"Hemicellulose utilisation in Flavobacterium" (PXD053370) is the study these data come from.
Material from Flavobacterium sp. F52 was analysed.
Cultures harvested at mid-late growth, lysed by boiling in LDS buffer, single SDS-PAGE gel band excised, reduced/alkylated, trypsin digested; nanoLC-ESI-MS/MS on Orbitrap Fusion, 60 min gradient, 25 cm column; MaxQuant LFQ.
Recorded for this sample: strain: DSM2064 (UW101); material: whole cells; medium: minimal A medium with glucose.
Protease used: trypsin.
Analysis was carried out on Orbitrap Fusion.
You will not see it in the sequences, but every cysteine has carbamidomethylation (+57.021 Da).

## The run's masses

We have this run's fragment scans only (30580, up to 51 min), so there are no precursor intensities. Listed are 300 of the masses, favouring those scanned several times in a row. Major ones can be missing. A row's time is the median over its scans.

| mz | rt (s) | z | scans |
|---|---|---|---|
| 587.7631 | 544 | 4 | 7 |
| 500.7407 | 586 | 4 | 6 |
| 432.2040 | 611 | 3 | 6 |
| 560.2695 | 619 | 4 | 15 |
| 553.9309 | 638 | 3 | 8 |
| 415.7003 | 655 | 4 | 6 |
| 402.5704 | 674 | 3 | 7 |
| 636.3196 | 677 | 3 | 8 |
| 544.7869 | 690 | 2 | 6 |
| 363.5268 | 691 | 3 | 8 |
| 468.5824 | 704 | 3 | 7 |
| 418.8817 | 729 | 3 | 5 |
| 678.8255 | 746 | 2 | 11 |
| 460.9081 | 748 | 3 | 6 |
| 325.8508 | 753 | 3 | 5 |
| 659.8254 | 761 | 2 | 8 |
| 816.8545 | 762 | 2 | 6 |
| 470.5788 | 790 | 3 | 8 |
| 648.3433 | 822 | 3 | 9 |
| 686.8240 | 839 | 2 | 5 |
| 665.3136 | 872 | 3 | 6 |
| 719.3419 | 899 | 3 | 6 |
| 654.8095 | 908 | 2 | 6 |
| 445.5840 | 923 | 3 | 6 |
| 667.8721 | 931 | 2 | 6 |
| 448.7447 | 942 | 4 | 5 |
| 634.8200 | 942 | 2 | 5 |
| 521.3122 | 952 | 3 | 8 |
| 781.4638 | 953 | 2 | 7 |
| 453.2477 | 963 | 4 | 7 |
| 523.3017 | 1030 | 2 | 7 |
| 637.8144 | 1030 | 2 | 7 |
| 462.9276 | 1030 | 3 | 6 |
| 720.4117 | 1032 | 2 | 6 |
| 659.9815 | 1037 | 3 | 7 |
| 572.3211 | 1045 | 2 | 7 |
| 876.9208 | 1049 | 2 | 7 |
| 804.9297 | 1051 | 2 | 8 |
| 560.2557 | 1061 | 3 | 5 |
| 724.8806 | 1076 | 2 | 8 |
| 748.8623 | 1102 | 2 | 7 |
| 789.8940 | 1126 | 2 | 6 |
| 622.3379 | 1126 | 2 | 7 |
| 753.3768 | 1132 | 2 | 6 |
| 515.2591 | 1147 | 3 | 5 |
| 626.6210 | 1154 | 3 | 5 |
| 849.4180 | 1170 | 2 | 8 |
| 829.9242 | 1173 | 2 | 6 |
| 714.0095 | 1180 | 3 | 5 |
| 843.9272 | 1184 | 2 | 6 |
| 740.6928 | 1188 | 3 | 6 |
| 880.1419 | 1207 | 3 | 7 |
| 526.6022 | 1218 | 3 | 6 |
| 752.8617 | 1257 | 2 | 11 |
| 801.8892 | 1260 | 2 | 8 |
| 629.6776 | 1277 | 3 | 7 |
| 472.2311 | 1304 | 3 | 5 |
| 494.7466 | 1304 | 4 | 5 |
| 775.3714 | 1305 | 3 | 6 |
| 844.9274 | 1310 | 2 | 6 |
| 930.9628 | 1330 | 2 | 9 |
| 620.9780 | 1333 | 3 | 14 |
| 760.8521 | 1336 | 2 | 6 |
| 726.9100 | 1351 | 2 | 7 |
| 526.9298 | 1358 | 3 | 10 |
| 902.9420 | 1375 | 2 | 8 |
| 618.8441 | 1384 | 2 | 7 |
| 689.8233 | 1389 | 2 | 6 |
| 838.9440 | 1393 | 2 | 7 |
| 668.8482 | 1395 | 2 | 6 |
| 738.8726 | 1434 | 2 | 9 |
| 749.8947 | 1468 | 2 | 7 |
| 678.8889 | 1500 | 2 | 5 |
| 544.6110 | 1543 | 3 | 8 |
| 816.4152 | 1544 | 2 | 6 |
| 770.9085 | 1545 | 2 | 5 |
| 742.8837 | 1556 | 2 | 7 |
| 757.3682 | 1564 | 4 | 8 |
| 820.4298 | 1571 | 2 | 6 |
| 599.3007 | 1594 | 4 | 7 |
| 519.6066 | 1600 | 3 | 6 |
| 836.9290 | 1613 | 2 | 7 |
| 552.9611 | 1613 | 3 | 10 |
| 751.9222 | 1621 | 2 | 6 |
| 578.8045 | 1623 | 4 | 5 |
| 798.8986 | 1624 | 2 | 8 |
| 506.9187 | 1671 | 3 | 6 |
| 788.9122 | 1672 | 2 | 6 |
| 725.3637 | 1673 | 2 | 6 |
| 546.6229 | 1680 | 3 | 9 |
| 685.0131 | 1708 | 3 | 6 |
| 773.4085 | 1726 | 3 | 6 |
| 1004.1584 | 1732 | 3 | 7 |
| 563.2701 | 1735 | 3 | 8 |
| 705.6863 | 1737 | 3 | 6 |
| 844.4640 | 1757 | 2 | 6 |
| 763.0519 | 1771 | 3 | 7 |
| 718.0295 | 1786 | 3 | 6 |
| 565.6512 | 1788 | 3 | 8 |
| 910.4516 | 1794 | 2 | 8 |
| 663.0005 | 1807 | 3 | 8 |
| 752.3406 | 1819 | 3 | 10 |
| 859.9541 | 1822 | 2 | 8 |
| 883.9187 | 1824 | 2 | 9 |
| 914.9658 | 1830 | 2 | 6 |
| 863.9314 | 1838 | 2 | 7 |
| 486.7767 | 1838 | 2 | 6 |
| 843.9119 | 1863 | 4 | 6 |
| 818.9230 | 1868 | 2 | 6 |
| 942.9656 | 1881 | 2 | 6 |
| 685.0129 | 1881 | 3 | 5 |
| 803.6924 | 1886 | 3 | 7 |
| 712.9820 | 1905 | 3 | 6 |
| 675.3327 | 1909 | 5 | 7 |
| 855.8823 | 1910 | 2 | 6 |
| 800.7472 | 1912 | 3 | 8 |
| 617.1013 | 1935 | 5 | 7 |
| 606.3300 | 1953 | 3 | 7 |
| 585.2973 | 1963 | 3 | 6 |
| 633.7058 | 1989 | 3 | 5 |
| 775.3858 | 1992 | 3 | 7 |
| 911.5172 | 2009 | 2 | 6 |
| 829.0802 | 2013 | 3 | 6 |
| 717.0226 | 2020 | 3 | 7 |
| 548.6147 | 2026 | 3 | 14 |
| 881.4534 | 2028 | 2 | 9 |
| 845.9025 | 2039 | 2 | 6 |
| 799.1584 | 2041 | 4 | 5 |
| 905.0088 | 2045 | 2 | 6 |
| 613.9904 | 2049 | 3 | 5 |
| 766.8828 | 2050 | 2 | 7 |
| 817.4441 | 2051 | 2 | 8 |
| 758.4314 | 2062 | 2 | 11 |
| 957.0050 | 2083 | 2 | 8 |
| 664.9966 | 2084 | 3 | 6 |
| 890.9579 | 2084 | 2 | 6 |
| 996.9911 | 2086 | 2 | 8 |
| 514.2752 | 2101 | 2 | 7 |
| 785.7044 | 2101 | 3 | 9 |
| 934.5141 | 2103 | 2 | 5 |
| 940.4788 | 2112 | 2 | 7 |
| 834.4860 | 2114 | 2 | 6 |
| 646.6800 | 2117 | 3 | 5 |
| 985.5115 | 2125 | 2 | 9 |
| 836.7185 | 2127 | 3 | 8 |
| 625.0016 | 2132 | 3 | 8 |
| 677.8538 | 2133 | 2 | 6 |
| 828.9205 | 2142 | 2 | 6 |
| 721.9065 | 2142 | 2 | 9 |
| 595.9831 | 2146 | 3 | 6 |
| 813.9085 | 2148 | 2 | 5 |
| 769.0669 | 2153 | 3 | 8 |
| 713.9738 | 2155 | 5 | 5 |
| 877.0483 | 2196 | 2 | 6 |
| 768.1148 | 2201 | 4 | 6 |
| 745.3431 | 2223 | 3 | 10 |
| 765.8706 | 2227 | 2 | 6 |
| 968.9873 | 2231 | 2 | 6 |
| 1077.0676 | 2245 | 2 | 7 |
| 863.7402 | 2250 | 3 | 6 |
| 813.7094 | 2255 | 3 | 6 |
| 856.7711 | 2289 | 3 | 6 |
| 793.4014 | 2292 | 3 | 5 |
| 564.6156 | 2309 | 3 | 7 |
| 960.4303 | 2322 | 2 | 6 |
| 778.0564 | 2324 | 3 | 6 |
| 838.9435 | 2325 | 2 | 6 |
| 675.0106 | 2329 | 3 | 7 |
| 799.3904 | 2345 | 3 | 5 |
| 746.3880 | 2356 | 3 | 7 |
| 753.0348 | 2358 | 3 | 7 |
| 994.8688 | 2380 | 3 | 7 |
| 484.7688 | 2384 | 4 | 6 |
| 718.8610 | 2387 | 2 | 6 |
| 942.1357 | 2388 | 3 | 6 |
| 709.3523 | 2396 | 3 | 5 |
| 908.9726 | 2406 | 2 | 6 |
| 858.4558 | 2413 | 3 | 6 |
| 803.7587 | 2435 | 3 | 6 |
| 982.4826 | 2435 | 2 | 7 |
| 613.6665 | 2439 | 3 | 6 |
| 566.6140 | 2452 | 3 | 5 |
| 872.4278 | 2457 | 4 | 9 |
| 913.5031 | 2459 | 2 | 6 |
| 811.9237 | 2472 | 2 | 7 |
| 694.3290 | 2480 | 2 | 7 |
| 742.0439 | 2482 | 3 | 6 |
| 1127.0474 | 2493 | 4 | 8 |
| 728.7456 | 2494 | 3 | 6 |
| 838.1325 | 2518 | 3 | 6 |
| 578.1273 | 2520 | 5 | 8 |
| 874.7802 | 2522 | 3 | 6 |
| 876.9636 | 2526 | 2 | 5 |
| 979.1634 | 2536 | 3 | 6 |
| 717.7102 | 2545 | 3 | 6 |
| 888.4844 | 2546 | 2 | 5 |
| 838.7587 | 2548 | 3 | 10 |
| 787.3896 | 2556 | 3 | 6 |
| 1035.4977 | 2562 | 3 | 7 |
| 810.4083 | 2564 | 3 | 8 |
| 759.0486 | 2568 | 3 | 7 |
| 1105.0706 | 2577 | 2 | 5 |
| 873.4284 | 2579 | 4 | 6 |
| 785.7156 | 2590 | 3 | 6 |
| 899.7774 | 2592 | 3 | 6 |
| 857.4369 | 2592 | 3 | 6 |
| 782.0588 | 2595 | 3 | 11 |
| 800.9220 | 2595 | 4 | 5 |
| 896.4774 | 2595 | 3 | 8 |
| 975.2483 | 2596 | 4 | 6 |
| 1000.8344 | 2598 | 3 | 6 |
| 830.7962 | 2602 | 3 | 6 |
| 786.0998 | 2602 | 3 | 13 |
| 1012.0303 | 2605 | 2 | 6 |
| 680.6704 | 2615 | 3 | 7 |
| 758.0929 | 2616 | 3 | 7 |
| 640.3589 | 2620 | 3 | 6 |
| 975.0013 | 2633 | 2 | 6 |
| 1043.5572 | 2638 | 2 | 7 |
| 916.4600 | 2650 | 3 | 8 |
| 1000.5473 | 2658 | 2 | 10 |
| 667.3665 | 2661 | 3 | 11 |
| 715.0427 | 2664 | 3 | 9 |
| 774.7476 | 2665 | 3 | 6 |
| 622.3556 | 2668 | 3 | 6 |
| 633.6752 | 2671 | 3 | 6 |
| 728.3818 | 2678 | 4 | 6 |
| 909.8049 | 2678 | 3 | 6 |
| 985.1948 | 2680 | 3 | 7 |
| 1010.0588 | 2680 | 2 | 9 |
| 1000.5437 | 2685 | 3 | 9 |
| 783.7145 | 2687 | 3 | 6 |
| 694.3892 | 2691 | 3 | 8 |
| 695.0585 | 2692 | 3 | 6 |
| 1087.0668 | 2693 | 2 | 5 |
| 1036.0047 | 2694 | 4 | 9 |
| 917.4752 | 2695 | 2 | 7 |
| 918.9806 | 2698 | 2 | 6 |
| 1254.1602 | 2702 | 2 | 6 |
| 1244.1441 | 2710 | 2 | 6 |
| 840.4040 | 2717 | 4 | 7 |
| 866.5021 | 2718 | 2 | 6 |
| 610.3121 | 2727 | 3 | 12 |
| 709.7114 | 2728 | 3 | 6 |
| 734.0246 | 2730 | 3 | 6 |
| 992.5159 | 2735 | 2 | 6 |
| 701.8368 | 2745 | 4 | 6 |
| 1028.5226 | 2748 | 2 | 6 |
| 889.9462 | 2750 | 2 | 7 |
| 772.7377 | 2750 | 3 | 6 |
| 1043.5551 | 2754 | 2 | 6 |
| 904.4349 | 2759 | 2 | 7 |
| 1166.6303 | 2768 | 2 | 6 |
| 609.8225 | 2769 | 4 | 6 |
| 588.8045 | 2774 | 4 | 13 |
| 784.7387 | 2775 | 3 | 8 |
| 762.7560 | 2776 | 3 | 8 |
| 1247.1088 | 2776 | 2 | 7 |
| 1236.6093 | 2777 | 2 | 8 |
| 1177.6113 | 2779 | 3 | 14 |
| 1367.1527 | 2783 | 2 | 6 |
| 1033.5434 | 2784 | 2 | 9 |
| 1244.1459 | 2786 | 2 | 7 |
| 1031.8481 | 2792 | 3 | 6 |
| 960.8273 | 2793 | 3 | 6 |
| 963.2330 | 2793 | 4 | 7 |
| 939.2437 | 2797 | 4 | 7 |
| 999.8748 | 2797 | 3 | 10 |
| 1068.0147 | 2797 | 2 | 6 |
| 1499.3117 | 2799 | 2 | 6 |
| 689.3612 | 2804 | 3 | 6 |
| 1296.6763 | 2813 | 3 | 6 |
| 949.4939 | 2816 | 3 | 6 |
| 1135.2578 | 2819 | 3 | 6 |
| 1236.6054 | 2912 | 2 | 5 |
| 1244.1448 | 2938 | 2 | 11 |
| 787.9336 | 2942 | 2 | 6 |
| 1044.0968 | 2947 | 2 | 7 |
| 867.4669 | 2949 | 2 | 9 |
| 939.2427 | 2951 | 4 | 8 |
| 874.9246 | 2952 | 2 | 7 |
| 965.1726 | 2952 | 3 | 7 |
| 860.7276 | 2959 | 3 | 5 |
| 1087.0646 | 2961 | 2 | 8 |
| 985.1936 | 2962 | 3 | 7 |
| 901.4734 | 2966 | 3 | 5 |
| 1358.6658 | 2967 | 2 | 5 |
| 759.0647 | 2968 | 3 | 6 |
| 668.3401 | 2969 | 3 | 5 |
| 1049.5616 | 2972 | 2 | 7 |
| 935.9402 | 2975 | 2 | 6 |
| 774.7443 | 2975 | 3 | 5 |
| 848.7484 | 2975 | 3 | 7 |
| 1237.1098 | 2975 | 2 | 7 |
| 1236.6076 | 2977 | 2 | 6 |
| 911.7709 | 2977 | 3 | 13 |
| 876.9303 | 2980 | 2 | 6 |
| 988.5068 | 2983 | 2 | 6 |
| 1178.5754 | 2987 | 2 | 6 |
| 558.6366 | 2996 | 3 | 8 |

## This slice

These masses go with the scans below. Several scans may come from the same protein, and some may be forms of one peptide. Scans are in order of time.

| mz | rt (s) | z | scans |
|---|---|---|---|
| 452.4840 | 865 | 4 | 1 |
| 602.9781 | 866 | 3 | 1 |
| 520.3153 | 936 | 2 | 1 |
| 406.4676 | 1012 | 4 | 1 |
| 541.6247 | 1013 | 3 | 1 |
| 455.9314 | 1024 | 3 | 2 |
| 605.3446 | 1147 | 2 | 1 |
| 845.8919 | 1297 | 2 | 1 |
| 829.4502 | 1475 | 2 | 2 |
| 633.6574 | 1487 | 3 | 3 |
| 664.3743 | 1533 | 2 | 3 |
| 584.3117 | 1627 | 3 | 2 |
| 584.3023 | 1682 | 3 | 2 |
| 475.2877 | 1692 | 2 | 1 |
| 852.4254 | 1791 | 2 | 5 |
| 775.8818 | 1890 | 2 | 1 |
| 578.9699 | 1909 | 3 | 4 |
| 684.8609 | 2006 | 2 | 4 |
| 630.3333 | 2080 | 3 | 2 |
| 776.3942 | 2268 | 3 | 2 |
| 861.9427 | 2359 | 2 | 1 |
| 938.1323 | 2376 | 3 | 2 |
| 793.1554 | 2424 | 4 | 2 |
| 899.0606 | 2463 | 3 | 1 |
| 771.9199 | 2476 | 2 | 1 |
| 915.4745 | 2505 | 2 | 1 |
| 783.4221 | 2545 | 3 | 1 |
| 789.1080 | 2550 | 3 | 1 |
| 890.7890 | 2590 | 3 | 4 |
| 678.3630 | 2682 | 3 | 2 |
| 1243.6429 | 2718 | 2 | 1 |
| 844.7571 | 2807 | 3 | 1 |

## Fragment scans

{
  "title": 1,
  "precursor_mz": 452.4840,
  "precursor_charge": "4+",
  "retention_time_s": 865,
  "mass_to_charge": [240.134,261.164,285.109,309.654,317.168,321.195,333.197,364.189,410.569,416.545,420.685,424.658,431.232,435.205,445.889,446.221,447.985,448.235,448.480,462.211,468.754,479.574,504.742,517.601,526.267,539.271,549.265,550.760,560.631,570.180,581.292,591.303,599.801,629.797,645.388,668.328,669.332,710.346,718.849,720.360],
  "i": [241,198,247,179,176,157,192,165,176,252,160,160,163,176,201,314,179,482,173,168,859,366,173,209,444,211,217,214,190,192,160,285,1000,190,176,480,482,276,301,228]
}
Annotated peaks:
- 468.754: y7²⁺
- 526.267: y8²⁺
- 599.801: y9²⁺
- 668.328: y10²⁺
- 445.889: y10³⁺
- 718.849: y11²⁺
- 479.574: y11³⁺
- 504.742: b8²⁺
- 710.346: y11-NH3²⁺
- 240.134: b2-H2O
- 447.985: prec-H2O⁴⁺
- 448.235: prec-NH3⁴⁺
- 446.221: y10³⁺ isotope
Putative IDs:
#1 EKITHFDHERIPER [0.90]
From: Catalase (SAMN02927916_2830, A0ABY0LUA0, Flavobacterium anhuiense)

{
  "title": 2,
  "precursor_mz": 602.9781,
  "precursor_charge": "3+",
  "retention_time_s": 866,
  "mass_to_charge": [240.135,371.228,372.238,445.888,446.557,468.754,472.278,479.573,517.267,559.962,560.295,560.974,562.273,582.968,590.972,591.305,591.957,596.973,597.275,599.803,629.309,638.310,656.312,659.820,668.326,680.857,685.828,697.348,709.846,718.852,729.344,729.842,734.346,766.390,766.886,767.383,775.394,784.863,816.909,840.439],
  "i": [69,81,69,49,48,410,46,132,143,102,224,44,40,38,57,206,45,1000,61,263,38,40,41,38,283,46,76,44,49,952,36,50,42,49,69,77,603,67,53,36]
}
Same neutral mass as scan 1, in a different charge state and at about the same time. Recurring here: that scan's y7²⁺, y9²⁺, y10²⁺, y11²⁺ and y11³⁺.
Annotated peaks:
- 468.754: y7²⁺
- 599.803: y9²⁺
- 668.326: y10²⁺
- 718.852: y11²⁺
- 479.573: y11³⁺
- 775.394: y12²⁺
- 559.962: y13³⁺
- 371.228: b3
- 472.278: b4
- 816.909: b13²⁺
- 517.267: y8-H2O²⁺
- 659.820: y10-NH3²⁺
- 709.846: y11-H2O²⁺
- 766.390: y12-H2O²⁺
- 766.886: y12-NH3²⁺
- 240.135: b2-H2O
- 638.310: b10-H2O²⁺
- 596.973: prec-H2O³⁺
- 767.383: y12-NH3²⁺ isotope
Putative IDs:
#1 EKITHFDHERIPER [0.90]
From: Catalase (SAMN02927916_2830, A0ABY0LUA0, Flavobacterium anhuiense)

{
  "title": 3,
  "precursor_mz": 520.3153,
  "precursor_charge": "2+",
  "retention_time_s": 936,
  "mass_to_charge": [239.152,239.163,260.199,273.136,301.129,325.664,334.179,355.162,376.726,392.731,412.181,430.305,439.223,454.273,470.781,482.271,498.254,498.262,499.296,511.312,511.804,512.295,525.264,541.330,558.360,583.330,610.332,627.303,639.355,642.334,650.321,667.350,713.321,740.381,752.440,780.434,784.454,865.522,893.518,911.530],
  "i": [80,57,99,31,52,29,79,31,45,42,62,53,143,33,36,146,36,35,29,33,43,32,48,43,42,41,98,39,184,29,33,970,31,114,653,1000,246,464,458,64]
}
Annotated peaks:
- 260.199: y2
- 430.305: y4
- 558.360: y5
- 784.454: y7
- 392.731: y7²⁺
- 470.781: y8²⁺
- 482.271: b4
- 610.332: b5
- 667.350: b6
- 334.179: b6²⁺
- 780.434: b7
- 893.518: b8
- 541.330: y5-NH3
- 239.152: b2-NH3
- 650.321: b6-NH3
- 325.664: b6-NH3²⁺
- 454.273: a4
- 639.355: a6
- 752.440: a7
- 865.522: a8
- 511.312: prec-H2O²⁺
- 511.804: prec-NH3²⁺
- 355.162: int(PEQ)
- 412.181: int(PEQG)
- 525.264: int(PEQGL)
Putative IDs:
#1 VRPEQGLLK [0.99]
From: 3-isopropylmalate dehydrogenase (leuB, A0ABY0L8E1, Flavobacterium anhuiense)

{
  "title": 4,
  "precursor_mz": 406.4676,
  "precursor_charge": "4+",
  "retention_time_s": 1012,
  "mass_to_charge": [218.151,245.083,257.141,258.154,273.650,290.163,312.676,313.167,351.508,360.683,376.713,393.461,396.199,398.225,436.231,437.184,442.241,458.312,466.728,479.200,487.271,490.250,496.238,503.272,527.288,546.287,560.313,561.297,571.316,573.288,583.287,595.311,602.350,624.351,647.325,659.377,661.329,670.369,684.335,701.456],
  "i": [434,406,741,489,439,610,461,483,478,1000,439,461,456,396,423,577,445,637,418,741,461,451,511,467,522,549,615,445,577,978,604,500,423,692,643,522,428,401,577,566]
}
Annotated peaks:
- 218.151: y2
- 436.231: b4
- 573.288: b5
- 360.683: b6²⁺
- 290.163: b3-H2O
Putative IDs:
#1 HLGQHFLKDESIAK [0.85]
From: Ribosomal RNA small subunit methyltransferase A (rsmA, A0AAC9D3F2, Flavobacterium anhuiense)

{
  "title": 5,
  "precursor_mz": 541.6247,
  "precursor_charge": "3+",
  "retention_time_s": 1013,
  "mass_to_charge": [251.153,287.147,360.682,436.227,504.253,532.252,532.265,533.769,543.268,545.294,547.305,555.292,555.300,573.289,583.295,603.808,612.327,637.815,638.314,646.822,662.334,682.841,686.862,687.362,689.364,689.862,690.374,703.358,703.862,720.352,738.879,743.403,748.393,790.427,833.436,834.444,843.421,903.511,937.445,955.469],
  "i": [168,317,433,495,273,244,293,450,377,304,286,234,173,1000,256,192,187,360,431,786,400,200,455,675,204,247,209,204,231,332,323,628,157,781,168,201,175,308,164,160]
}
The same neutral mass as scan 4, at another charge and at about the same time. Shared peaks include that scan's b4, b5 and b6²⁺.
Annotated peaks:
- 547.305: y5
- 662.334: y6
- 790.427: y7
- 903.511: y8
- 686.862: y12²⁺
- 743.403: y13²⁺
- 251.153: b2
- 436.227: b4
- 573.289: b5
- 287.147: b5²⁺
- 720.352: b6
- 360.682: b6²⁺
- 833.436: b7
- 646.822: b11²⁺
- 703.358: b12²⁺
- 738.879: b13²⁺
- 637.815: b11-H2O²⁺
- 638.314: b11-NH3²⁺
- 545.294: a5
- 687.362: y12²⁺ isotope
- 703.862: b12²⁺ isotope
Putative IDs:
#1 HLGQHFLKDESIAK [0.99]
From: Ribosomal RNA small subunit methyltransferase A (rsmA, A0AAC9D3F2, Flavobacterium anhuiense)

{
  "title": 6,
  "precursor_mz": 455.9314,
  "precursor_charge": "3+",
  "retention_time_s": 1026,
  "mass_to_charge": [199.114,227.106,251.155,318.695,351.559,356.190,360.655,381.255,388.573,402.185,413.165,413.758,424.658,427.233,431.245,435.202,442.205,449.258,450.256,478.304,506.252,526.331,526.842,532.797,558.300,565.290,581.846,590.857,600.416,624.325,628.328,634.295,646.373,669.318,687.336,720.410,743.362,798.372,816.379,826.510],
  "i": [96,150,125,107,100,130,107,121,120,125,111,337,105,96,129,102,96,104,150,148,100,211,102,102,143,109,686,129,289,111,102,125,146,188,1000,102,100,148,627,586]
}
Annotated peaks:
- 600.416: y5
- 826.510: y7
- 413.758: y7²⁺
- 526.331: y9²⁺
- 590.857: y10²⁺
- 581.846: y10-H2O²⁺
- 646.373: y11-NH3²⁺
- 450.256: prec-NH3³⁺
Putative IDs:
#1 GQEPKPEALLKR [0.90]
From: Peptidyl-dipeptidase Dcp (SAMN02927916_3538, A0ABY0LZG6, Flavobacterium anhuiense)

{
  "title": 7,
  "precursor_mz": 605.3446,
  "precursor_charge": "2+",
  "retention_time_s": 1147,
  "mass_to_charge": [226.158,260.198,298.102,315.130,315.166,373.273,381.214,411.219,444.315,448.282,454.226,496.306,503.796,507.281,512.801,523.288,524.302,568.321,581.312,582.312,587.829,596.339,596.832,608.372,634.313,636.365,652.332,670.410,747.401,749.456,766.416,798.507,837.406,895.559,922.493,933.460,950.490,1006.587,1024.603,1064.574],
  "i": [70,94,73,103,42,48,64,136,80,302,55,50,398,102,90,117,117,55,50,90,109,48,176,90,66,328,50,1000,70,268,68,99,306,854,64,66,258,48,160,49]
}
Compared with scan 6, this peptide measures about 156.10 Da lighter. Shifted by that mass, divided by the ion's charge: that scan's y5 to 444.315 (y4 here), y7 to 670.410 (y6 here), y9²⁺ to 448.282 (y8²⁺ here), y10²⁺ to 512.801 (y9²⁺ here).
Annotated peaks:
- 260.198: y2
- 444.315: y4
- 670.410: y6
- 798.507: y7
- 895.559: y8
- 448.282: y8²⁺
- 1024.603: y9
- 512.801: y9²⁺
- 315.130: b3
- 837.406: b8
- 950.490: b9
- 1006.587: y9-H2O
- 503.796: y9-H2O²⁺
- 568.321: y10-NH3²⁺
- 298.102: b3-NH3
- 933.460: b9-NH3
- 523.288: b10-H2O²⁺
- 922.493: a9
- 596.339: prec-H2O²⁺
- 596.832: prec-NH3²⁺
- 411.219: int(PEAL)
- 524.302: int(PEALL)
- 636.365: int(PKPEAL)
Putative IDs:
#1 GQEPKPEALLK [0.99]
From: Peptidyl-dipeptidase Dcp (SAMN02927916_3538, A0ABY0LZG6, Flavobacterium anhuiense)

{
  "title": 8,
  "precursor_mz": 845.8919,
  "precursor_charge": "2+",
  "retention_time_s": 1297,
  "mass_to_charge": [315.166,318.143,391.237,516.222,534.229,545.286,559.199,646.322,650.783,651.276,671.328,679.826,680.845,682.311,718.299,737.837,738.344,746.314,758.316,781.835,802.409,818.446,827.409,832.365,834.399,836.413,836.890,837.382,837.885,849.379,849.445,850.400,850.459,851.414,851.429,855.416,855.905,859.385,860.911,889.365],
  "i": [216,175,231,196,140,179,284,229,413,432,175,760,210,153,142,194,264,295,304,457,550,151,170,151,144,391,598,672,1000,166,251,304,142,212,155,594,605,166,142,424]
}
Annotated peaks:
- 391.237: y3
- 802.409: y7
- 746.314: y13²⁺
- 781.835: y14²⁺
- 758.316: b7
- 889.365: b8
- 650.783: b12²⁺
- 836.890: prec-H2O²⁺
- 837.382: prec-NH3²⁺
- 837.885: prec-NH3²⁺ isotope
Putative IDs:
#1 KANGEEEMPANEMLK [0.90]
From: ATP-dependent transporter SufC (sufC, A0A1G5BKR8, Flavobacterium anhuiense) (or a close relative)

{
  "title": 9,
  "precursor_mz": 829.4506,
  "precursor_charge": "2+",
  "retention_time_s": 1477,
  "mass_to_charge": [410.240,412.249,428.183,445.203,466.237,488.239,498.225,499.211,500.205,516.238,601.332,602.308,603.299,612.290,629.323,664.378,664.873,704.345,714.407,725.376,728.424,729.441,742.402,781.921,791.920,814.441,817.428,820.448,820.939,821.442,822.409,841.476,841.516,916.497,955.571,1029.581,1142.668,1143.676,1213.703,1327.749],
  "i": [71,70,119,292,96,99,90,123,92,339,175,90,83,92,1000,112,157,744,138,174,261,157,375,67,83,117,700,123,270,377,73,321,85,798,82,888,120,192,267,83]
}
Annotated peaks:
- 466.237: y3
- 603.299: y4
- 704.345: y5
- 817.428: y6
- 916.497: y7
- 1029.581: y8
- 1142.668: y9
- 1213.703: y10
- 1327.749: y11
- 664.378: y11²⁺
- 728.424: y12²⁺
- 445.203: b4
- 516.238: b5
- 629.323: b6
- 742.402: b7
- 841.476: b8
- 498.225: b5-H2O
- 499.211: b5-NH3
- 725.376: b7-NH3
- 601.332: a6
- 714.407: a7
- 820.448: prec-H2O²⁺
- 820.939: prec-NH3²⁺
- 664.873: y11²⁺ isotope
- 821.442: prec-NH3²⁺ isotope
Putative IDs:
#1 SDKNAIIVITHYQR [0.99]
From: ATP-dependent transporter SufC (sufC, A0A1G5BKR8, Flavobacterium anhuiense)

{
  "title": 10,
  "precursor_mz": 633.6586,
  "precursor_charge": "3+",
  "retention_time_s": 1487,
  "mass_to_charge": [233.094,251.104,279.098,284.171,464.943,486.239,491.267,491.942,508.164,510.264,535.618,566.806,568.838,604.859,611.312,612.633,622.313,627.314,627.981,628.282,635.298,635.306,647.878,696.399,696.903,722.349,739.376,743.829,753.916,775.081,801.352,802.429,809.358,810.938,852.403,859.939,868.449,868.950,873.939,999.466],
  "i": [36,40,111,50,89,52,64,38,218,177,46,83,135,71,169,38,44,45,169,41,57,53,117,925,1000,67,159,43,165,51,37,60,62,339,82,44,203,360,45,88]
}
Annotated peaks:
- 568.838: y10²⁺
- 647.878: y12²⁺
- 696.399: y13²⁺
- 753.916: y14²⁺
- 810.938: y15²⁺
- 868.449: y16²⁺
- 279.098: b2
- 508.164: b4
- 802.429: y15-NH3²⁺
- 859.939: y16-NH3²⁺
- 251.104: a2
- 627.981: prec-NH3³⁺
- 696.903: y13²⁺ isotope
- 868.950: y16²⁺ isotope
Putative IDs:
#1 YDNDPSAPVRPEQGLLK [0.90]
From: 3-isopropylmalate dehydrogenase (leuB, A0ABY0L8E1, Flavobacterium anhuiense)

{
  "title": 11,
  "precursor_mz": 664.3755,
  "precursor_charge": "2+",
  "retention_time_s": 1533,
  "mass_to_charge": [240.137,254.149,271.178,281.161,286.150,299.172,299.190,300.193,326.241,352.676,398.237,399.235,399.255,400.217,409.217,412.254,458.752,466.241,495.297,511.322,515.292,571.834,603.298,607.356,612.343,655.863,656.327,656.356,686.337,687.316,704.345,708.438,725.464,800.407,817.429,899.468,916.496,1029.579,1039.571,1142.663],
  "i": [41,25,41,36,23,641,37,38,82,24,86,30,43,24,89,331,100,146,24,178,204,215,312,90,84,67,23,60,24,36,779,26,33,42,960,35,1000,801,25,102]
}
Against scan 9, the neutral mass is about 330.15 Da lighter. The peaks in common include scan 9's y3, y4, y5, y6, y7, y8 and y9. Moved by the same mass: that scan's b6 to 299.172 (b3 here), b7 to 412.254 (b4 here), b8 to 511.322 (b5 here).
Annotated peaks:
- 466.241: y3
- 603.298: y4
- 704.345: y5
- 352.676: y5²⁺
- 817.429: y6
- 409.217: y6²⁺
- 916.496: y7
- 458.752: y7²⁺
- 1029.579: y8
- 515.292: y8²⁺
- 1142.663: y9
- 571.834: y9²⁺
- 607.356: y10²⁺
- 299.172: b3
- 412.254: b4
- 511.322: b5
- 286.150: y2-NH3
- 686.337: y5-H2O
- 687.316: y5-NH3
- 800.407: y6-NH3
- 400.217: y6-H2O²⁺
- 899.468: y7-NH3
- 281.161: b3-H2O
- 271.178: a3
- 655.863: prec-NH3²⁺
- 326.241: int(IIV)
Putative IDs:
#1 NAIIVITHYQR [0.99]
From: ATP-dependent transporter SufC (sufC, A0A1G5BKR8, Flavobacterium anhuiense)

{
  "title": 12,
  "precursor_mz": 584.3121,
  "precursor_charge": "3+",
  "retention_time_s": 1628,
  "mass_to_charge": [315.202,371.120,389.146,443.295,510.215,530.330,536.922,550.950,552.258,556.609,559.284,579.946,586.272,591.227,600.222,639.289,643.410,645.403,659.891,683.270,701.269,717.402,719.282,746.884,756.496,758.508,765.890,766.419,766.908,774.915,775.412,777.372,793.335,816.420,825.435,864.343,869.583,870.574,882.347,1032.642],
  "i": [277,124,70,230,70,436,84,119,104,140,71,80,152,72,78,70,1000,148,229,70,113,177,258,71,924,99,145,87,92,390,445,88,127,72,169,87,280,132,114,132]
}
Annotated peaks:
- 315.202: y3
- 443.295: y4
- 530.330: y5
- 643.410: y6
- 756.496: y7
- 869.583: y8
- 1032.642: y9
- 659.891: y12²⁺
- 717.402: y13²⁺
- 774.915: y14²⁺
- 825.435: y15²⁺
- 591.227: b6
- 719.282: b7
- 882.347: b8
- 701.269: b7-H2O
- 864.343: b8-H2O
- 775.412: y14²⁺ isotope
Putative IDs:
#1 TTDDGTQYLLISKPAK [0.99]

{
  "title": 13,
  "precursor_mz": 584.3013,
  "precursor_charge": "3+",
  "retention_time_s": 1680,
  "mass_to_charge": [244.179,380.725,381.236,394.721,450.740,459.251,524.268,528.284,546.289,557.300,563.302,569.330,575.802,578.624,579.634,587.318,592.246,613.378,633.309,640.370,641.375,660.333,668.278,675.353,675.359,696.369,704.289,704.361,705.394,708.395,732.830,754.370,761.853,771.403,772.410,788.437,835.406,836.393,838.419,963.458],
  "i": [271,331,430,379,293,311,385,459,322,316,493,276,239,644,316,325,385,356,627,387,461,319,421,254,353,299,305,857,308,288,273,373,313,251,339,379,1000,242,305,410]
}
Annotated peaks:
- 704.361: y6
- 835.406: y7
- 963.458: y8
- 528.284: b4
- 641.375: b5
- 788.437: b6
- 394.721: b6²⁺
- 524.268: b8²⁺
- 633.309: b10²⁺
- 754.370: b12²⁺
- 569.330: y5-CH4SO
- 381.236: b3-H2O
- 771.403: b6-NH3
- 613.378: a5
- 578.624: prec-NH3³⁺
Putative IDs:
#1 KRNEIFQMAM(ox)LEPK [0.99]
From: ATP-dependent transporter SufC (sufC, A0A1G5BKR8, Flavobacterium anhuiense)

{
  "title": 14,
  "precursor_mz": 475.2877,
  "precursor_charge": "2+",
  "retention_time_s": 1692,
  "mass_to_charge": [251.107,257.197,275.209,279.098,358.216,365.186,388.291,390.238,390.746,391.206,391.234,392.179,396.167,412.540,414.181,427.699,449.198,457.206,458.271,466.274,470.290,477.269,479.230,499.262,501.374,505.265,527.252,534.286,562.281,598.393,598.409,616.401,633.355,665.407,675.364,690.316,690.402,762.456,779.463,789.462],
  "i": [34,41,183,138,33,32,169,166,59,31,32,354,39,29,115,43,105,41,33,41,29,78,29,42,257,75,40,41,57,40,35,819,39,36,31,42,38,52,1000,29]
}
Annotated peaks:
- 275.209: y2
- 388.291: y3
- 501.374: y4
- 616.401: y5
- 779.463: y6
- 390.238: y6²⁺
- 449.198: b4
- 562.281: b5
- 675.364: b6
- 257.197: y2-H2O
- 598.393: y5-H2O
- 534.286: a5
- 279.098: int(YD)
- 392.179: int(LYD)
- 505.265: int(LYDL)
Putative IDs:
#1 GLYDLIKK [0.99]

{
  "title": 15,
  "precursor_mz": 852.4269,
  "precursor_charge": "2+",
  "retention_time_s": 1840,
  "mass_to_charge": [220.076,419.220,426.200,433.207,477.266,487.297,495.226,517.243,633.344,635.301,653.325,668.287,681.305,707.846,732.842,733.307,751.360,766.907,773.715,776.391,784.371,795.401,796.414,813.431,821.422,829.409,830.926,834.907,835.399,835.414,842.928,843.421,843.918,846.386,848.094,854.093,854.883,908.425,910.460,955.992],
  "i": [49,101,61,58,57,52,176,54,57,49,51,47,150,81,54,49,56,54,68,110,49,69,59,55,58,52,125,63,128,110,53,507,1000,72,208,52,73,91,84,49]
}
Annotated peaks:
- 419.220: y4
- 633.344: y6
- 796.414: y7
- 910.460: y8
- 495.226: b5
- 681.305: b6
- 908.425: b8
- 843.421: prec-H2O²⁺
- 843.918: prec-NH3²⁺
Putative IDs:
#1 HTANAWLNYTIQSGK [0.90]

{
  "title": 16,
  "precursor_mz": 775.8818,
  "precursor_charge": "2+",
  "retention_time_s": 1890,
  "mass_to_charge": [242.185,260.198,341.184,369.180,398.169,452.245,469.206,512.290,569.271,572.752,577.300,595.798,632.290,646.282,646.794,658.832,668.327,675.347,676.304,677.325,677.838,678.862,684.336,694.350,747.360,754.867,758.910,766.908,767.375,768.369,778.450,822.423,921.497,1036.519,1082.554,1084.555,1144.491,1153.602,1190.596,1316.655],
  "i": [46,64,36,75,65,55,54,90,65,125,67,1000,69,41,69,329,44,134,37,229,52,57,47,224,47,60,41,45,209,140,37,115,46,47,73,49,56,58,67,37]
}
Annotated peaks:
- 260.198: y2
- 1082.554: y8
- 1153.602: y9
- 577.300: y9²⁺
- 1316.655: y10
- 658.832: y10²⁺
- 694.350: y11²⁺
- 398.169: b3
- 469.206: b4
- 1144.491: b9
- 572.752: b9²⁺
- 646.282: b10²⁺
- 242.185: y2-H2O
- 767.375: prec-NH3²⁺
Putative IDs:
#1 YAYANFREEFIK [0.99]

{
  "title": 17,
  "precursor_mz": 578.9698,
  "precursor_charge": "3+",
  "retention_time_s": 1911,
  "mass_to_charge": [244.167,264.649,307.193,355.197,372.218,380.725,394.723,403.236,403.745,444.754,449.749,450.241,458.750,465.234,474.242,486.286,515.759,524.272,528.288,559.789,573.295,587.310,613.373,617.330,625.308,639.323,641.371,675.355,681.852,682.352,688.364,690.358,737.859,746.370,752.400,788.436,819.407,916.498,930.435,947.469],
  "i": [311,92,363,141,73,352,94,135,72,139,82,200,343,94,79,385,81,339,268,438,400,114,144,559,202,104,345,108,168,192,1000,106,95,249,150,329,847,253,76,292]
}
Relative to scan 13, this peptide measures about 15.99 Da lighter. The peaks in common include scan 13's b4, b5, b6, b6²⁺ and b8²⁺. Shifted by that mass, divided by the ion's charge: scan 13's b10²⁺ to 625.308, b12²⁺ to 746.370, y6 to 688.364, y7 to 819.407, y8 to 947.469.
Annotated peaks:
- 244.167: y2
- 486.286: y4
- 617.330: y5
- 688.364: y6
- 819.407: y7
- 947.469: y8
- 474.242: y8²⁺
- 528.288: b4
- 264.649: b4²⁺
- 641.371: b5
- 788.436: b6
- 394.723: b6²⁺
- 916.498: b7
- 458.750: b7²⁺
- 524.272: b8²⁺
- 559.789: b9²⁺
- 625.308: b10²⁺
- 681.852: b11²⁺
- 746.370: b12²⁺
- 355.197: y3-H2O
- 930.435: y8-NH3
- 465.234: y8-H2O²⁺
- 449.749: b7-H2O²⁺
- 450.241: b7-NH3²⁺
- 515.759: b8-NH3²⁺
- 737.859: b12-NH3²⁺
- 613.373: a5
- 573.295: prec-NH3³⁺
- 682.352: b11²⁺ isotope
Putative IDs:
#1 KRNEIFQMAMLEPK [0.99]
From: ATP-dependent transporter SufC (sufC, A0A1G5BKR8, Flavobacterium anhuiense)

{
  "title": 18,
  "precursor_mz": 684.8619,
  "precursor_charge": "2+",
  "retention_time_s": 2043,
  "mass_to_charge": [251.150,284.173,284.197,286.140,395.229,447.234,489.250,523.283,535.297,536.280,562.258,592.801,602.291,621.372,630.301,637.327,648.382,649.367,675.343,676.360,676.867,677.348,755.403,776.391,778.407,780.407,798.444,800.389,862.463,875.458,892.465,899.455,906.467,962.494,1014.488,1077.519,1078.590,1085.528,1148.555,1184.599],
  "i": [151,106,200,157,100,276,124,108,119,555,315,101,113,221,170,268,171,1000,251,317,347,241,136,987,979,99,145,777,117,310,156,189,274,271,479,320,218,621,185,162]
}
Annotated peaks:
- 395.229: y3
- 523.283: y4
- 637.327: y5
- 800.389: y6
- 899.455: y7
- 1014.488: y8
- 1085.528: y9
- 1184.599: y10
- 592.801: y10²⁺
- 284.197: b3
- 676.360: prec-NH3²⁺
- 286.140: int(VAD)
- 676.867: prec-NH3²⁺ isotope
Putative IDs:
#1 LAVADVYNQTFK [0.99]

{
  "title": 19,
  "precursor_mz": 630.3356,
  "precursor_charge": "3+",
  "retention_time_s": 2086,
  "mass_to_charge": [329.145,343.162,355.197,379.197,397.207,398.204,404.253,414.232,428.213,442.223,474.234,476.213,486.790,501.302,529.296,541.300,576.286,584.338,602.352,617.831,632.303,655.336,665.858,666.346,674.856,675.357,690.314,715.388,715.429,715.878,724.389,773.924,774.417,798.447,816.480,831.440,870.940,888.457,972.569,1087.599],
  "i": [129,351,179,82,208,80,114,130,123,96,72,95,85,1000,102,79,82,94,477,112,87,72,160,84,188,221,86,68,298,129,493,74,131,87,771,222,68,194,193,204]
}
Annotated peaks:
- 404.253: y3
- 501.302: y4
- 602.352: y5
- 715.429: y6
- 816.480: y7
- 972.569: y9
- 486.790: y9²⁺
- 1087.599: y10
- 617.831: y11²⁺
- 674.856: y12²⁺
- 724.389: y13²⁺
- 773.924: y14²⁺
- 831.440: y15²⁺
- 888.457: y16²⁺
- 343.162: b3
- 442.223: b4
- 541.300: b5
- 655.336: b6
- 584.338: y5-H2O
- 665.858: y12-H2O²⁺
- 666.346: y12-NH3²⁺
- 715.388: y13-H2O²⁺
- 715.878: y13-NH3²⁺
- 414.232: a4
- 329.145: int(NDV)
- 355.197: int(PEK)
- 428.213: int(NDVV)
- 476.213: int(VNFD)
- 675.357: y12²⁺ isotope
Putative IDs:
#1 LNDVVNFDGVTLTPEKK [0.99]
From: 23S rRNA pseudouridine2605 synthase (rluF_1, A0AAC9CY90, Flavobacterium anhuiense)

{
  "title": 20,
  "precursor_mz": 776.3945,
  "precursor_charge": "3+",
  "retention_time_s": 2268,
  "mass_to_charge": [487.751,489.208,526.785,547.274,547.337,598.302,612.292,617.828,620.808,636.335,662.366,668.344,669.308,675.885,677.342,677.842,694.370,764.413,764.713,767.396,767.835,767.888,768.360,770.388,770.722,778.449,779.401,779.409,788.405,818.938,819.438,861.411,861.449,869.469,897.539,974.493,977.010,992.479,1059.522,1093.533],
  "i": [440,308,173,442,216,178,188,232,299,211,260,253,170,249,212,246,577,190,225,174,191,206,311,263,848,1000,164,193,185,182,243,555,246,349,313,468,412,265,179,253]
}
Annotated peaks:
- 547.337: y4
- 662.366: y5
- 992.479: y8
- 1093.533: y9
- 547.274: y9²⁺
- 620.808: y10²⁺
- 677.342: y11²⁺
- 818.938: y14²⁺
- 869.469: y15²⁺
- 977.010: y17²⁺
- 694.370: y18³⁺
- 489.208: b4
- 861.411: b8
- 974.493: b9
- 487.751: b9²⁺
- 617.828: b11²⁺
- 668.344: b12²⁺
- 612.292: y10-NH3²⁺
- 770.388: prec-H2O³⁺
- 770.722: prec-NH3³⁺
- 677.842: y11²⁺ isotope
- 819.438: y14²⁺ isotope
Putative IDs:
#1 MDKNTTGLLLFTNDTDMIRK [0.99]
From: 23S rRNA pseudouridine2605 synthase (rluF_1, A0AAC9CY90, Flavobacterium anhuiense)

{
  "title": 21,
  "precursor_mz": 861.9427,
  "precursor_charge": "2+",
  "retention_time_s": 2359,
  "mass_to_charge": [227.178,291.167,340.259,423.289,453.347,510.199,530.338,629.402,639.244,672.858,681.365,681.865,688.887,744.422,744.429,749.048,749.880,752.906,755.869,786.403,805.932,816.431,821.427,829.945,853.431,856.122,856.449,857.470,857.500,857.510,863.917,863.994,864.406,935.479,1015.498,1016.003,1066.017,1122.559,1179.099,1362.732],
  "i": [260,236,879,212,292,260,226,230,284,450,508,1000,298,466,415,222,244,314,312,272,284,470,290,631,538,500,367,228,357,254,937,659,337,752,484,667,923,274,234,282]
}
Annotated peaks:
- 530.338: y4
- 629.402: y5
- 744.429: y6
- 857.510: y7
- 688.887: y11²⁺
- 752.906: y12²⁺
- 510.199: b4
- 639.244: b5
- 829.945: prec-CH4SO²⁺
- 853.431: prec-NH3²⁺
Putative IDs:
#1 M(ox)AQYENLLDVLNKR [0.99]

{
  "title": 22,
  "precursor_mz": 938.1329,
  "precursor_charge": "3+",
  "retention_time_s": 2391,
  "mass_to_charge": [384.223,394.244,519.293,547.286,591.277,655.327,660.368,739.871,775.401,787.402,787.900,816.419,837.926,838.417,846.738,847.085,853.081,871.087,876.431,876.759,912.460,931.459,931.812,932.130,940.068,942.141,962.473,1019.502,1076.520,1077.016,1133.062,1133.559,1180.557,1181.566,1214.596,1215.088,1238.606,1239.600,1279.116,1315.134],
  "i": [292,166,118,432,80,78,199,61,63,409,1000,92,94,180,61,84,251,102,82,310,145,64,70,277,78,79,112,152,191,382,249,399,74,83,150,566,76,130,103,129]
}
Annotated peaks: none made
Putative IDs: none found
Part of the spectrum fits: ALAQYLDNTFTPPAKPAEWYNATTK/3 at m/z 937.80, with b4 384.223, b5 547.286, b6 660.368, b7 775.401, y10 1180.557, b11 1238.606

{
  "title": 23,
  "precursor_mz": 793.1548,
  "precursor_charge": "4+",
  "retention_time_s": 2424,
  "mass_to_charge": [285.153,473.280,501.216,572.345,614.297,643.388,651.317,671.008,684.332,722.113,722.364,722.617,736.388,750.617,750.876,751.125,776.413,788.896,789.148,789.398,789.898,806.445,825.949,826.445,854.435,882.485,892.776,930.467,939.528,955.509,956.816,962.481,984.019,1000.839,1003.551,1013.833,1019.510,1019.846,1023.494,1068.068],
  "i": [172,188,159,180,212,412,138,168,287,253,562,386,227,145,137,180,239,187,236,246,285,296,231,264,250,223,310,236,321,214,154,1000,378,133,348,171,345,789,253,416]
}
Annotated peaks:
- 473.280: y4
- 572.345: y5
- 643.388: y6
- 806.445: y7
- 736.388: y13²⁺
- 955.509: y17²⁺
- 984.019: y18²⁺
- 962.481: y26³⁺
- 722.113: y26⁴⁺
- 1019.510: y28³⁺
- 285.153: b3
- 788.896: prec-NH3⁴⁺
- 722.364: y26⁴⁺ isotope
- 722.617: y26⁴⁺ 2nd isotope
- 789.148: prec-NH3⁴⁺ isotope
- 789.398: prec-NH3⁴⁺ 2nd isotope
- 1019.846: y28³⁺ isotope
Putative IDs:
#1 IGNPLDENNHVGPLIDTHAVEQYAVALNR [0.90]

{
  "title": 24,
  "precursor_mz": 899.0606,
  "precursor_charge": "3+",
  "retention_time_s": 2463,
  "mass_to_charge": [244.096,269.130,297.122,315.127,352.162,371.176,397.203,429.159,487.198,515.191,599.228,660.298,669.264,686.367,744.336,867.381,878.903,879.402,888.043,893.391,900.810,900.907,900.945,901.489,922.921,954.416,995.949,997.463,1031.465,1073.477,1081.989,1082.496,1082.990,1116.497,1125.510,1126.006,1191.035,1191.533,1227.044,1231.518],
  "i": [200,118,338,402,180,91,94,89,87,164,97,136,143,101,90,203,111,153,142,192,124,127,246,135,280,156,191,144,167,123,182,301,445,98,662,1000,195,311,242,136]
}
Annotated peaks:
- 397.203: y3
- 867.381: y7
- 954.416: y8
- 1231.518: y11
- 878.903: y15²⁺
- 995.949: y17²⁺
- 1031.465: y18²⁺
- 1081.989: y19²⁺
- 1125.510: y20²⁺
- 1191.035: y21²⁺
- 244.096: b2
- 315.127: b3
- 1073.477: y19-NH3²⁺
- 1116.497: y20-H2O²⁺
- 297.122: b3-H2O
- 515.191: b5-H2O
- 660.298: b12-NH3²⁺
- 893.391: prec-NH3³⁺
- 879.402: y15²⁺ isotope
- 1082.496: y19²⁺ isotope
- 1082.990: y19²⁺ 2nd isotope
- 1126.006: y20²⁺ isotope
- 1191.533: y21²⁺ isotope
Putative IDs:
#1 ENAMSTAFSHIFQGGYSSGYYSYK [0.90]
From: Peptidyl-dipeptidase Dcp (SAMN02927916_3538, A0ABY0LZG6, Flavobacterium anhuiense)

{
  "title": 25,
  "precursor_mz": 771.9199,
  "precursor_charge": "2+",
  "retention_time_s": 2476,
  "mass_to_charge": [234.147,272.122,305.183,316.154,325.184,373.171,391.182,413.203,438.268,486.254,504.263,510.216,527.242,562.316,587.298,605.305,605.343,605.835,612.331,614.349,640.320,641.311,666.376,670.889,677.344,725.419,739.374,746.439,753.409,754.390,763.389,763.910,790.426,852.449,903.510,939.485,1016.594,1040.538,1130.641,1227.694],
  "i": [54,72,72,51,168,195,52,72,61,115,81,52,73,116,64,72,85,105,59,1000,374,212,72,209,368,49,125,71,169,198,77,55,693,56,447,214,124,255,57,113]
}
Annotated peaks:
- 234.147: y2
- 305.183: y3
- 562.316: y6
- 677.344: y7
- 790.426: y8
- 903.510: y9
- 1016.594: y10
- 1130.641: y11
- 1227.694: y12
- 614.349: y12²⁺
- 670.889: y13²⁺
- 316.154: b3
- 413.203: b4
- 527.242: b5
- 640.320: b6
- 753.409: b7
- 605.343: y12-H2O²⁺
- 605.835: y12-NH3²⁺
- 510.216: b5-NH3
- 612.331: a6
- 725.419: a7
- 325.184: int(LPN)
- 373.171: int(LDSG)
- 438.268: int(LPNL)
- 666.376: int(PNLLLD)
Putative IDs:
#1 SDLPNLLLDSGIASK [0.99]
Further peaks fit a co-eluting peptide: STTTITSIVGYWSK/2 at m/z 772.40, with b4 391.182, b5 504.263, y6 739.374, y8 939.485, y9 1040.538

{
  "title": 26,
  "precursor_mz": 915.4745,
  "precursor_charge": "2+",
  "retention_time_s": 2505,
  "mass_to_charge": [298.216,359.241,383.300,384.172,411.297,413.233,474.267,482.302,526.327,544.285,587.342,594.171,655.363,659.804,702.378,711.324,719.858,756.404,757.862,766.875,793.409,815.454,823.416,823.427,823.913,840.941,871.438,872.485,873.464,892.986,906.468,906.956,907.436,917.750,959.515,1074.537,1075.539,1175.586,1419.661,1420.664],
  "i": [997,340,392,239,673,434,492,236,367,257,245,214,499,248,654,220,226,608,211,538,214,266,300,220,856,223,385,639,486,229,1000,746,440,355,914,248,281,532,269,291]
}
Annotated peaks:
- 359.241: y3
- 474.267: y4
- 587.342: y5
- 702.378: y6
- 815.454: y7
- 872.485: y8
- 959.515: y9
- 1074.537: y10
- 1175.586: y11
- 1419.661: y13
- 766.875: y14²⁺
- 823.416: y15²⁺
- 298.216: b3
- 411.297: b4
- 526.327: b5
- 655.363: b6
- 756.404: b7
- 871.438: b8
- 757.862: y14-H2O²⁺
- 383.300: a4
- 906.468: prec-H2O²⁺
- 906.956: prec-NH3²⁺
- 1075.539: y10 isotope
- 1420.664: y13 isotope
Putative IDs:
#1 LAILDETDSGLDIDALR [0.70]
#2 IAILDETDSGLDIDALR [0.25]
From: ATP-dependent transporter SufC (sufC, A0A1G5BKR8, Flavobacterium anhuiense)

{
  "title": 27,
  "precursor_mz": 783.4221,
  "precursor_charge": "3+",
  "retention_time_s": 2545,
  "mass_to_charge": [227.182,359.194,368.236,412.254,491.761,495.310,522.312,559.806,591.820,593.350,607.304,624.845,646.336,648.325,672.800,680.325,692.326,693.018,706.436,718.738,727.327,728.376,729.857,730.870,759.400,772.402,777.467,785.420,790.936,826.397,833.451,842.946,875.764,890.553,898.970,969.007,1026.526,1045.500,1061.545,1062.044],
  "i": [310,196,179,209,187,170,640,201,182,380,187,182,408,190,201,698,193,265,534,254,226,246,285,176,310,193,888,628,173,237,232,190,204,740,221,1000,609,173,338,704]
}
Annotated peaks:
- 522.312: y4
- 593.350: y5
- 706.436: y6
- 777.467: y7
- 890.553: y8
- 495.310: y9²⁺
- 969.007: y17²⁺
- 1061.545: y19²⁺
- 412.254: b4
- 1062.044: y19²⁺ isotope
Putative IDs:
#1 IIANPNCSTIQM(ox)VLALAPLHR [0.90]

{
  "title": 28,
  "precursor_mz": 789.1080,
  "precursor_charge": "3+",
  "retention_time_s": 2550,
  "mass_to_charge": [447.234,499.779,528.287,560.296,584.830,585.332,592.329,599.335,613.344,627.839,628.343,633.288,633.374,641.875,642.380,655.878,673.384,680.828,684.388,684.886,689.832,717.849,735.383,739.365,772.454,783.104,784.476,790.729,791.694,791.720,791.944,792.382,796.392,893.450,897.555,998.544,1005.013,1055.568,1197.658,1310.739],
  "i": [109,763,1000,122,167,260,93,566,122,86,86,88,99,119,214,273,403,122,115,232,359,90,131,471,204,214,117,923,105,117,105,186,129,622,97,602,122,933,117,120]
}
Annotated peaks:
- 560.296: y5
- 673.384: y6
- 772.454: y7
- 998.544: y9
- 499.779: y9²⁺
- 1055.568: y10
- 528.287: y10²⁺
- 584.830: y11²⁺
- 613.344: y12²⁺
- 784.476: b7
- 897.555: b8
- 1197.658: b12
- 599.335: b12²⁺
- 1310.739: b13
- 655.878: b13²⁺
- 684.388: b14²⁺
- 783.104: prec-H2O³⁺
Putative IDs:
#1 MKLNIALLAGDGIGPEVINEAVK [0.90]
From: 3-isopropylmalate dehydrogenase (leuB, A0ABY0L8E1, Flavobacterium anhuiense)

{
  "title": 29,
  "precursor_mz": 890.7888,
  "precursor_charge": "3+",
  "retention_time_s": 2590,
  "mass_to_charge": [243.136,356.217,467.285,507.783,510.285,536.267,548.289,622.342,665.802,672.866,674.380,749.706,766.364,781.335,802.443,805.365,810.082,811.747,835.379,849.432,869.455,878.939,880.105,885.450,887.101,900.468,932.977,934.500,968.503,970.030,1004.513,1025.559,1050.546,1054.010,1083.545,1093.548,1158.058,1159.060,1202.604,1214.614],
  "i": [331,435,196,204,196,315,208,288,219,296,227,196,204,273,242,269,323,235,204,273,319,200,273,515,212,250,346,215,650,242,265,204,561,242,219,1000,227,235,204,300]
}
Annotated peaks:
- 674.380: y6
- 900.468: y8
- 932.977: y16²⁺
- 968.503: y17²⁺
- 1093.548: y19²⁺
- 1158.058: y20²⁺
- 1214.614: y21²⁺
- 810.082: y21³⁺
- 243.136: b2
- 356.217: b3
Putative IDs:
#1 EILESYAQAEFFTKLPEVADEIK [0.90]

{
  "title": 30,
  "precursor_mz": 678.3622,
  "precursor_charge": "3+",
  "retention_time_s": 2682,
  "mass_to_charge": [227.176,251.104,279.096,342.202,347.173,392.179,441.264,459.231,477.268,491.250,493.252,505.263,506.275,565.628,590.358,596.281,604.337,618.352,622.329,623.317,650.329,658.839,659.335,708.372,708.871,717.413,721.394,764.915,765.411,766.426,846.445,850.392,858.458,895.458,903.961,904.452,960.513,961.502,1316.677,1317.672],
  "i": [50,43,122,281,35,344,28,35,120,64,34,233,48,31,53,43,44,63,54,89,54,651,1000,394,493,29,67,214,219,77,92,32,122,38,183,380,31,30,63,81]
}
Annotated peaks:
- 622.329: y5
- 721.394: y6
- 858.458: y7
- 1316.677: y11
- 658.839: y11²⁺
- 708.372: y12²⁺
- 764.915: y13²⁺
- 846.445: y14²⁺
- 903.961: y15²⁺
- 960.513: y16²⁺
- 227.176: b2
- 342.202: b3
- 505.263: b4
- 618.352: b5
- 717.413: b6
- 650.329: y11-NH3²⁺
- 895.458: y15-NH3²⁺
- 477.268: a4
- 279.096: int(DY)
- 392.179: int(LDY)
- 491.250: int(DYIV)
- 596.281: int(PDFVH)
- 659.335: y11²⁺ isotope
- 708.871: y12²⁺ isotope
- 765.411: y13²⁺ isotope
- 1317.672: y11 isotope
Putative IDs:
#1 LLDYIVPDFVHVLYNGR [0.99]
From: ATP-dependent transporter SufC (sufC, A0A1G5BKR8, Flavobacterium anhuiense)

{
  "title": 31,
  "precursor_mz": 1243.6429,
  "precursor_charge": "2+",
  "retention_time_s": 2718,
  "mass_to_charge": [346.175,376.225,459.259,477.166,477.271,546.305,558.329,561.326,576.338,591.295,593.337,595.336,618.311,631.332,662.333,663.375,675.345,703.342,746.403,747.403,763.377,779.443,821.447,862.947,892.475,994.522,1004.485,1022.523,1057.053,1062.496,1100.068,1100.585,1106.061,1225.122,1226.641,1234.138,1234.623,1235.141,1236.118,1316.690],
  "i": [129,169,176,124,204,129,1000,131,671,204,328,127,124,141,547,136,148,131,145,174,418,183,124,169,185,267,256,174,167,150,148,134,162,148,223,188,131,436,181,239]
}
Annotated peaks: none made
Putative IDs: none found
Part of the spectrum fits: YIVTVSTGATGVADYLLTADDITK/2 at m/z 1244.14, with b3 376.225, b4 477.271, b5 576.338, y5 591.295, y6 662.333, b6 663.375, b9 892.475

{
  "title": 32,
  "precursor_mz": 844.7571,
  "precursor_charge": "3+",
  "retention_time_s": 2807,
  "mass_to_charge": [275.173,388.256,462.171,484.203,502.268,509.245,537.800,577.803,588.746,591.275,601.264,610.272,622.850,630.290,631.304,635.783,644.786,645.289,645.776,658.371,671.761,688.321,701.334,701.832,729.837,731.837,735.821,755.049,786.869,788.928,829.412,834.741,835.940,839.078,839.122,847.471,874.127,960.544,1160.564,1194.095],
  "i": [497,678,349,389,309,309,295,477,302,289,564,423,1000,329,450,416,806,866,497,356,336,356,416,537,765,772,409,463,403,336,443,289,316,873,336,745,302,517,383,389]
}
Annotated peaks:
- 275.173: y2
- 388.256: y3
- 847.471: y7
- 960.544: y8
- 537.800: y9²⁺
- 622.850: y11²⁺
- 658.371: y12²⁺
- 788.928: y14²⁺
- 462.171: b4
- 644.786: b11²⁺
- 701.334: b12²⁺
- 729.837: b13²⁺
- 786.869: b14²⁺
- 635.783: b11-H2O²⁺
- 839.078: prec-NH3³⁺
- 645.289: b11²⁺ isotope
- 701.832: b12²⁺ isotope
Putative IDs:
#1 SQMDPHFIFNALGNIQSMILQK [0.90]

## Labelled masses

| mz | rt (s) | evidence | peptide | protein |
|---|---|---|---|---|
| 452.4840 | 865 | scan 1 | EKITHFDHERIPER | Catalase (A0ABY0LUA0) |
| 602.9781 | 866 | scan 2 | EKITHFDHERIPER | Catalase (A0ABY0LUA0) |
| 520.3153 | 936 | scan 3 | VRPEQGLLK | leuB |
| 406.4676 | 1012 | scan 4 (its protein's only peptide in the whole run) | HLGQHFLKDESIAK | rsmA (rests on one peptide) |
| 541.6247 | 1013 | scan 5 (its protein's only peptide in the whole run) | HLGQHFLKDESIAK | rsmA (rests on one peptide) |
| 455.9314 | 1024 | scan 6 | GQEPKPEALLKR | Peptidyl-dipeptidase Dcp (A0ABY0LZG6) |
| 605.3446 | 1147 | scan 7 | GQEPKPEALLK | Peptidyl-dipeptidase Dcp (A0ABY0LZG6) |
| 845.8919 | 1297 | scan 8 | KANGEEEMPANEMLK | sufC (or a close relative) |
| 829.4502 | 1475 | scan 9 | SDKNAIIVITHYQR | sufC |
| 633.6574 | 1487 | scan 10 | YDNDPSAPVRPEQGLLK | leuB |
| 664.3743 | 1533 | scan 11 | NAIIVITHYQR | sufC |
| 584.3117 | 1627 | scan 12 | TTDDGTQYLLISKPAK | - |
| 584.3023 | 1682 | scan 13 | KRNEIFQMAM(ox)LEPK | sufC |
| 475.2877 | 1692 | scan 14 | GLYDLIKK | - |
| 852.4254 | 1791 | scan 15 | HTANAWLNYTIQSGK | - |
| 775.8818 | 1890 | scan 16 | YAYANFREEFIK | - |
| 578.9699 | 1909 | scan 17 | KRNEIFQMAMLEPK | sufC |
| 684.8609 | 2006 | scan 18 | LAVADVYNQTFK | - |
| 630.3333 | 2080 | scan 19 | LNDVVNFDGVTLTPEKK | 23S rRNA pseudouridine2605 synthase (A0AAC9CY90) |
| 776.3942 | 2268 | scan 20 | MDKNTTGLLLFTNDTDMIRK | 23S rRNA pseudouridine2605 synthase (A0AAC9CY90) |
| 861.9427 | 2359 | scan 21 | M(ox)AQYENLLDVLNKR | - |
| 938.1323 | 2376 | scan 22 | unlabelled | - |
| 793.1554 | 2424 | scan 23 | IGNPLDENNHVGPLIDTHAVEQYAVALNR | - |
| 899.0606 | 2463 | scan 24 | ENAMSTAFSHIFQGGYSSGYYSYK | Peptidyl-dipeptidase Dcp (A0ABY0LZG6) |
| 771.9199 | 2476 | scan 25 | SDLPNLLLDSGIASK | - |
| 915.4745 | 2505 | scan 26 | LAILDETDSGLDIDALR (I or L uncertain) | sufC |
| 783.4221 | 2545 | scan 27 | IIANPNCSTIQM(ox)VLALAPLHR | - |
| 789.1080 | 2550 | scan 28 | MKLNIALLAGDGIGPEVINEAVK | leuB |
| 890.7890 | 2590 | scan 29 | EILESYAQAEFFTKLPEVADEIK | - |
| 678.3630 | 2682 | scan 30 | LLDYIVPDFVHVLYNGR | sufC |
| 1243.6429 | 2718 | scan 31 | unlabelled | - |
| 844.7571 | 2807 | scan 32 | SQMDPHFIFNALGNIQSMILQK | - |

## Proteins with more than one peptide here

- Scans 3, 10 and 28: 3 peptides of 3-isopropylmalate dehydrogenase (leuB, A0ABY0L8E1, Flavobacterium anhuiense). These scans cover residues 1-23 and 79-95 of its 351 residues.
- Scans 6, 7 and 24: 3 peptides of Peptidyl-dipeptidase Dcp (SAMN02927916_3538, A0ABY0LZG6, Flavobacterium anhuiense). These scans cover residues 588-611 and 660-671 of its 675 residues.
- Scans 8, 9, 11, 13, 17, 26 and 30: 6 peptides of ATP-dependent transporter SufC (sufC, A0A1G5BKR8, Flavobacterium anhuiense). These scans cover residues 108-122, 152-182 and 193-223 of its 248 residues. 1 of the peptides could also come from a close relative.
- Scans 19 and 20: 2 peptides of 23S rRNA pseudouridine2605 synthase (rluF_1, A0AAC9CY90, Flavobacterium anhuiense). These scans cover residues 112-128 and 170-189 of its 302 residues.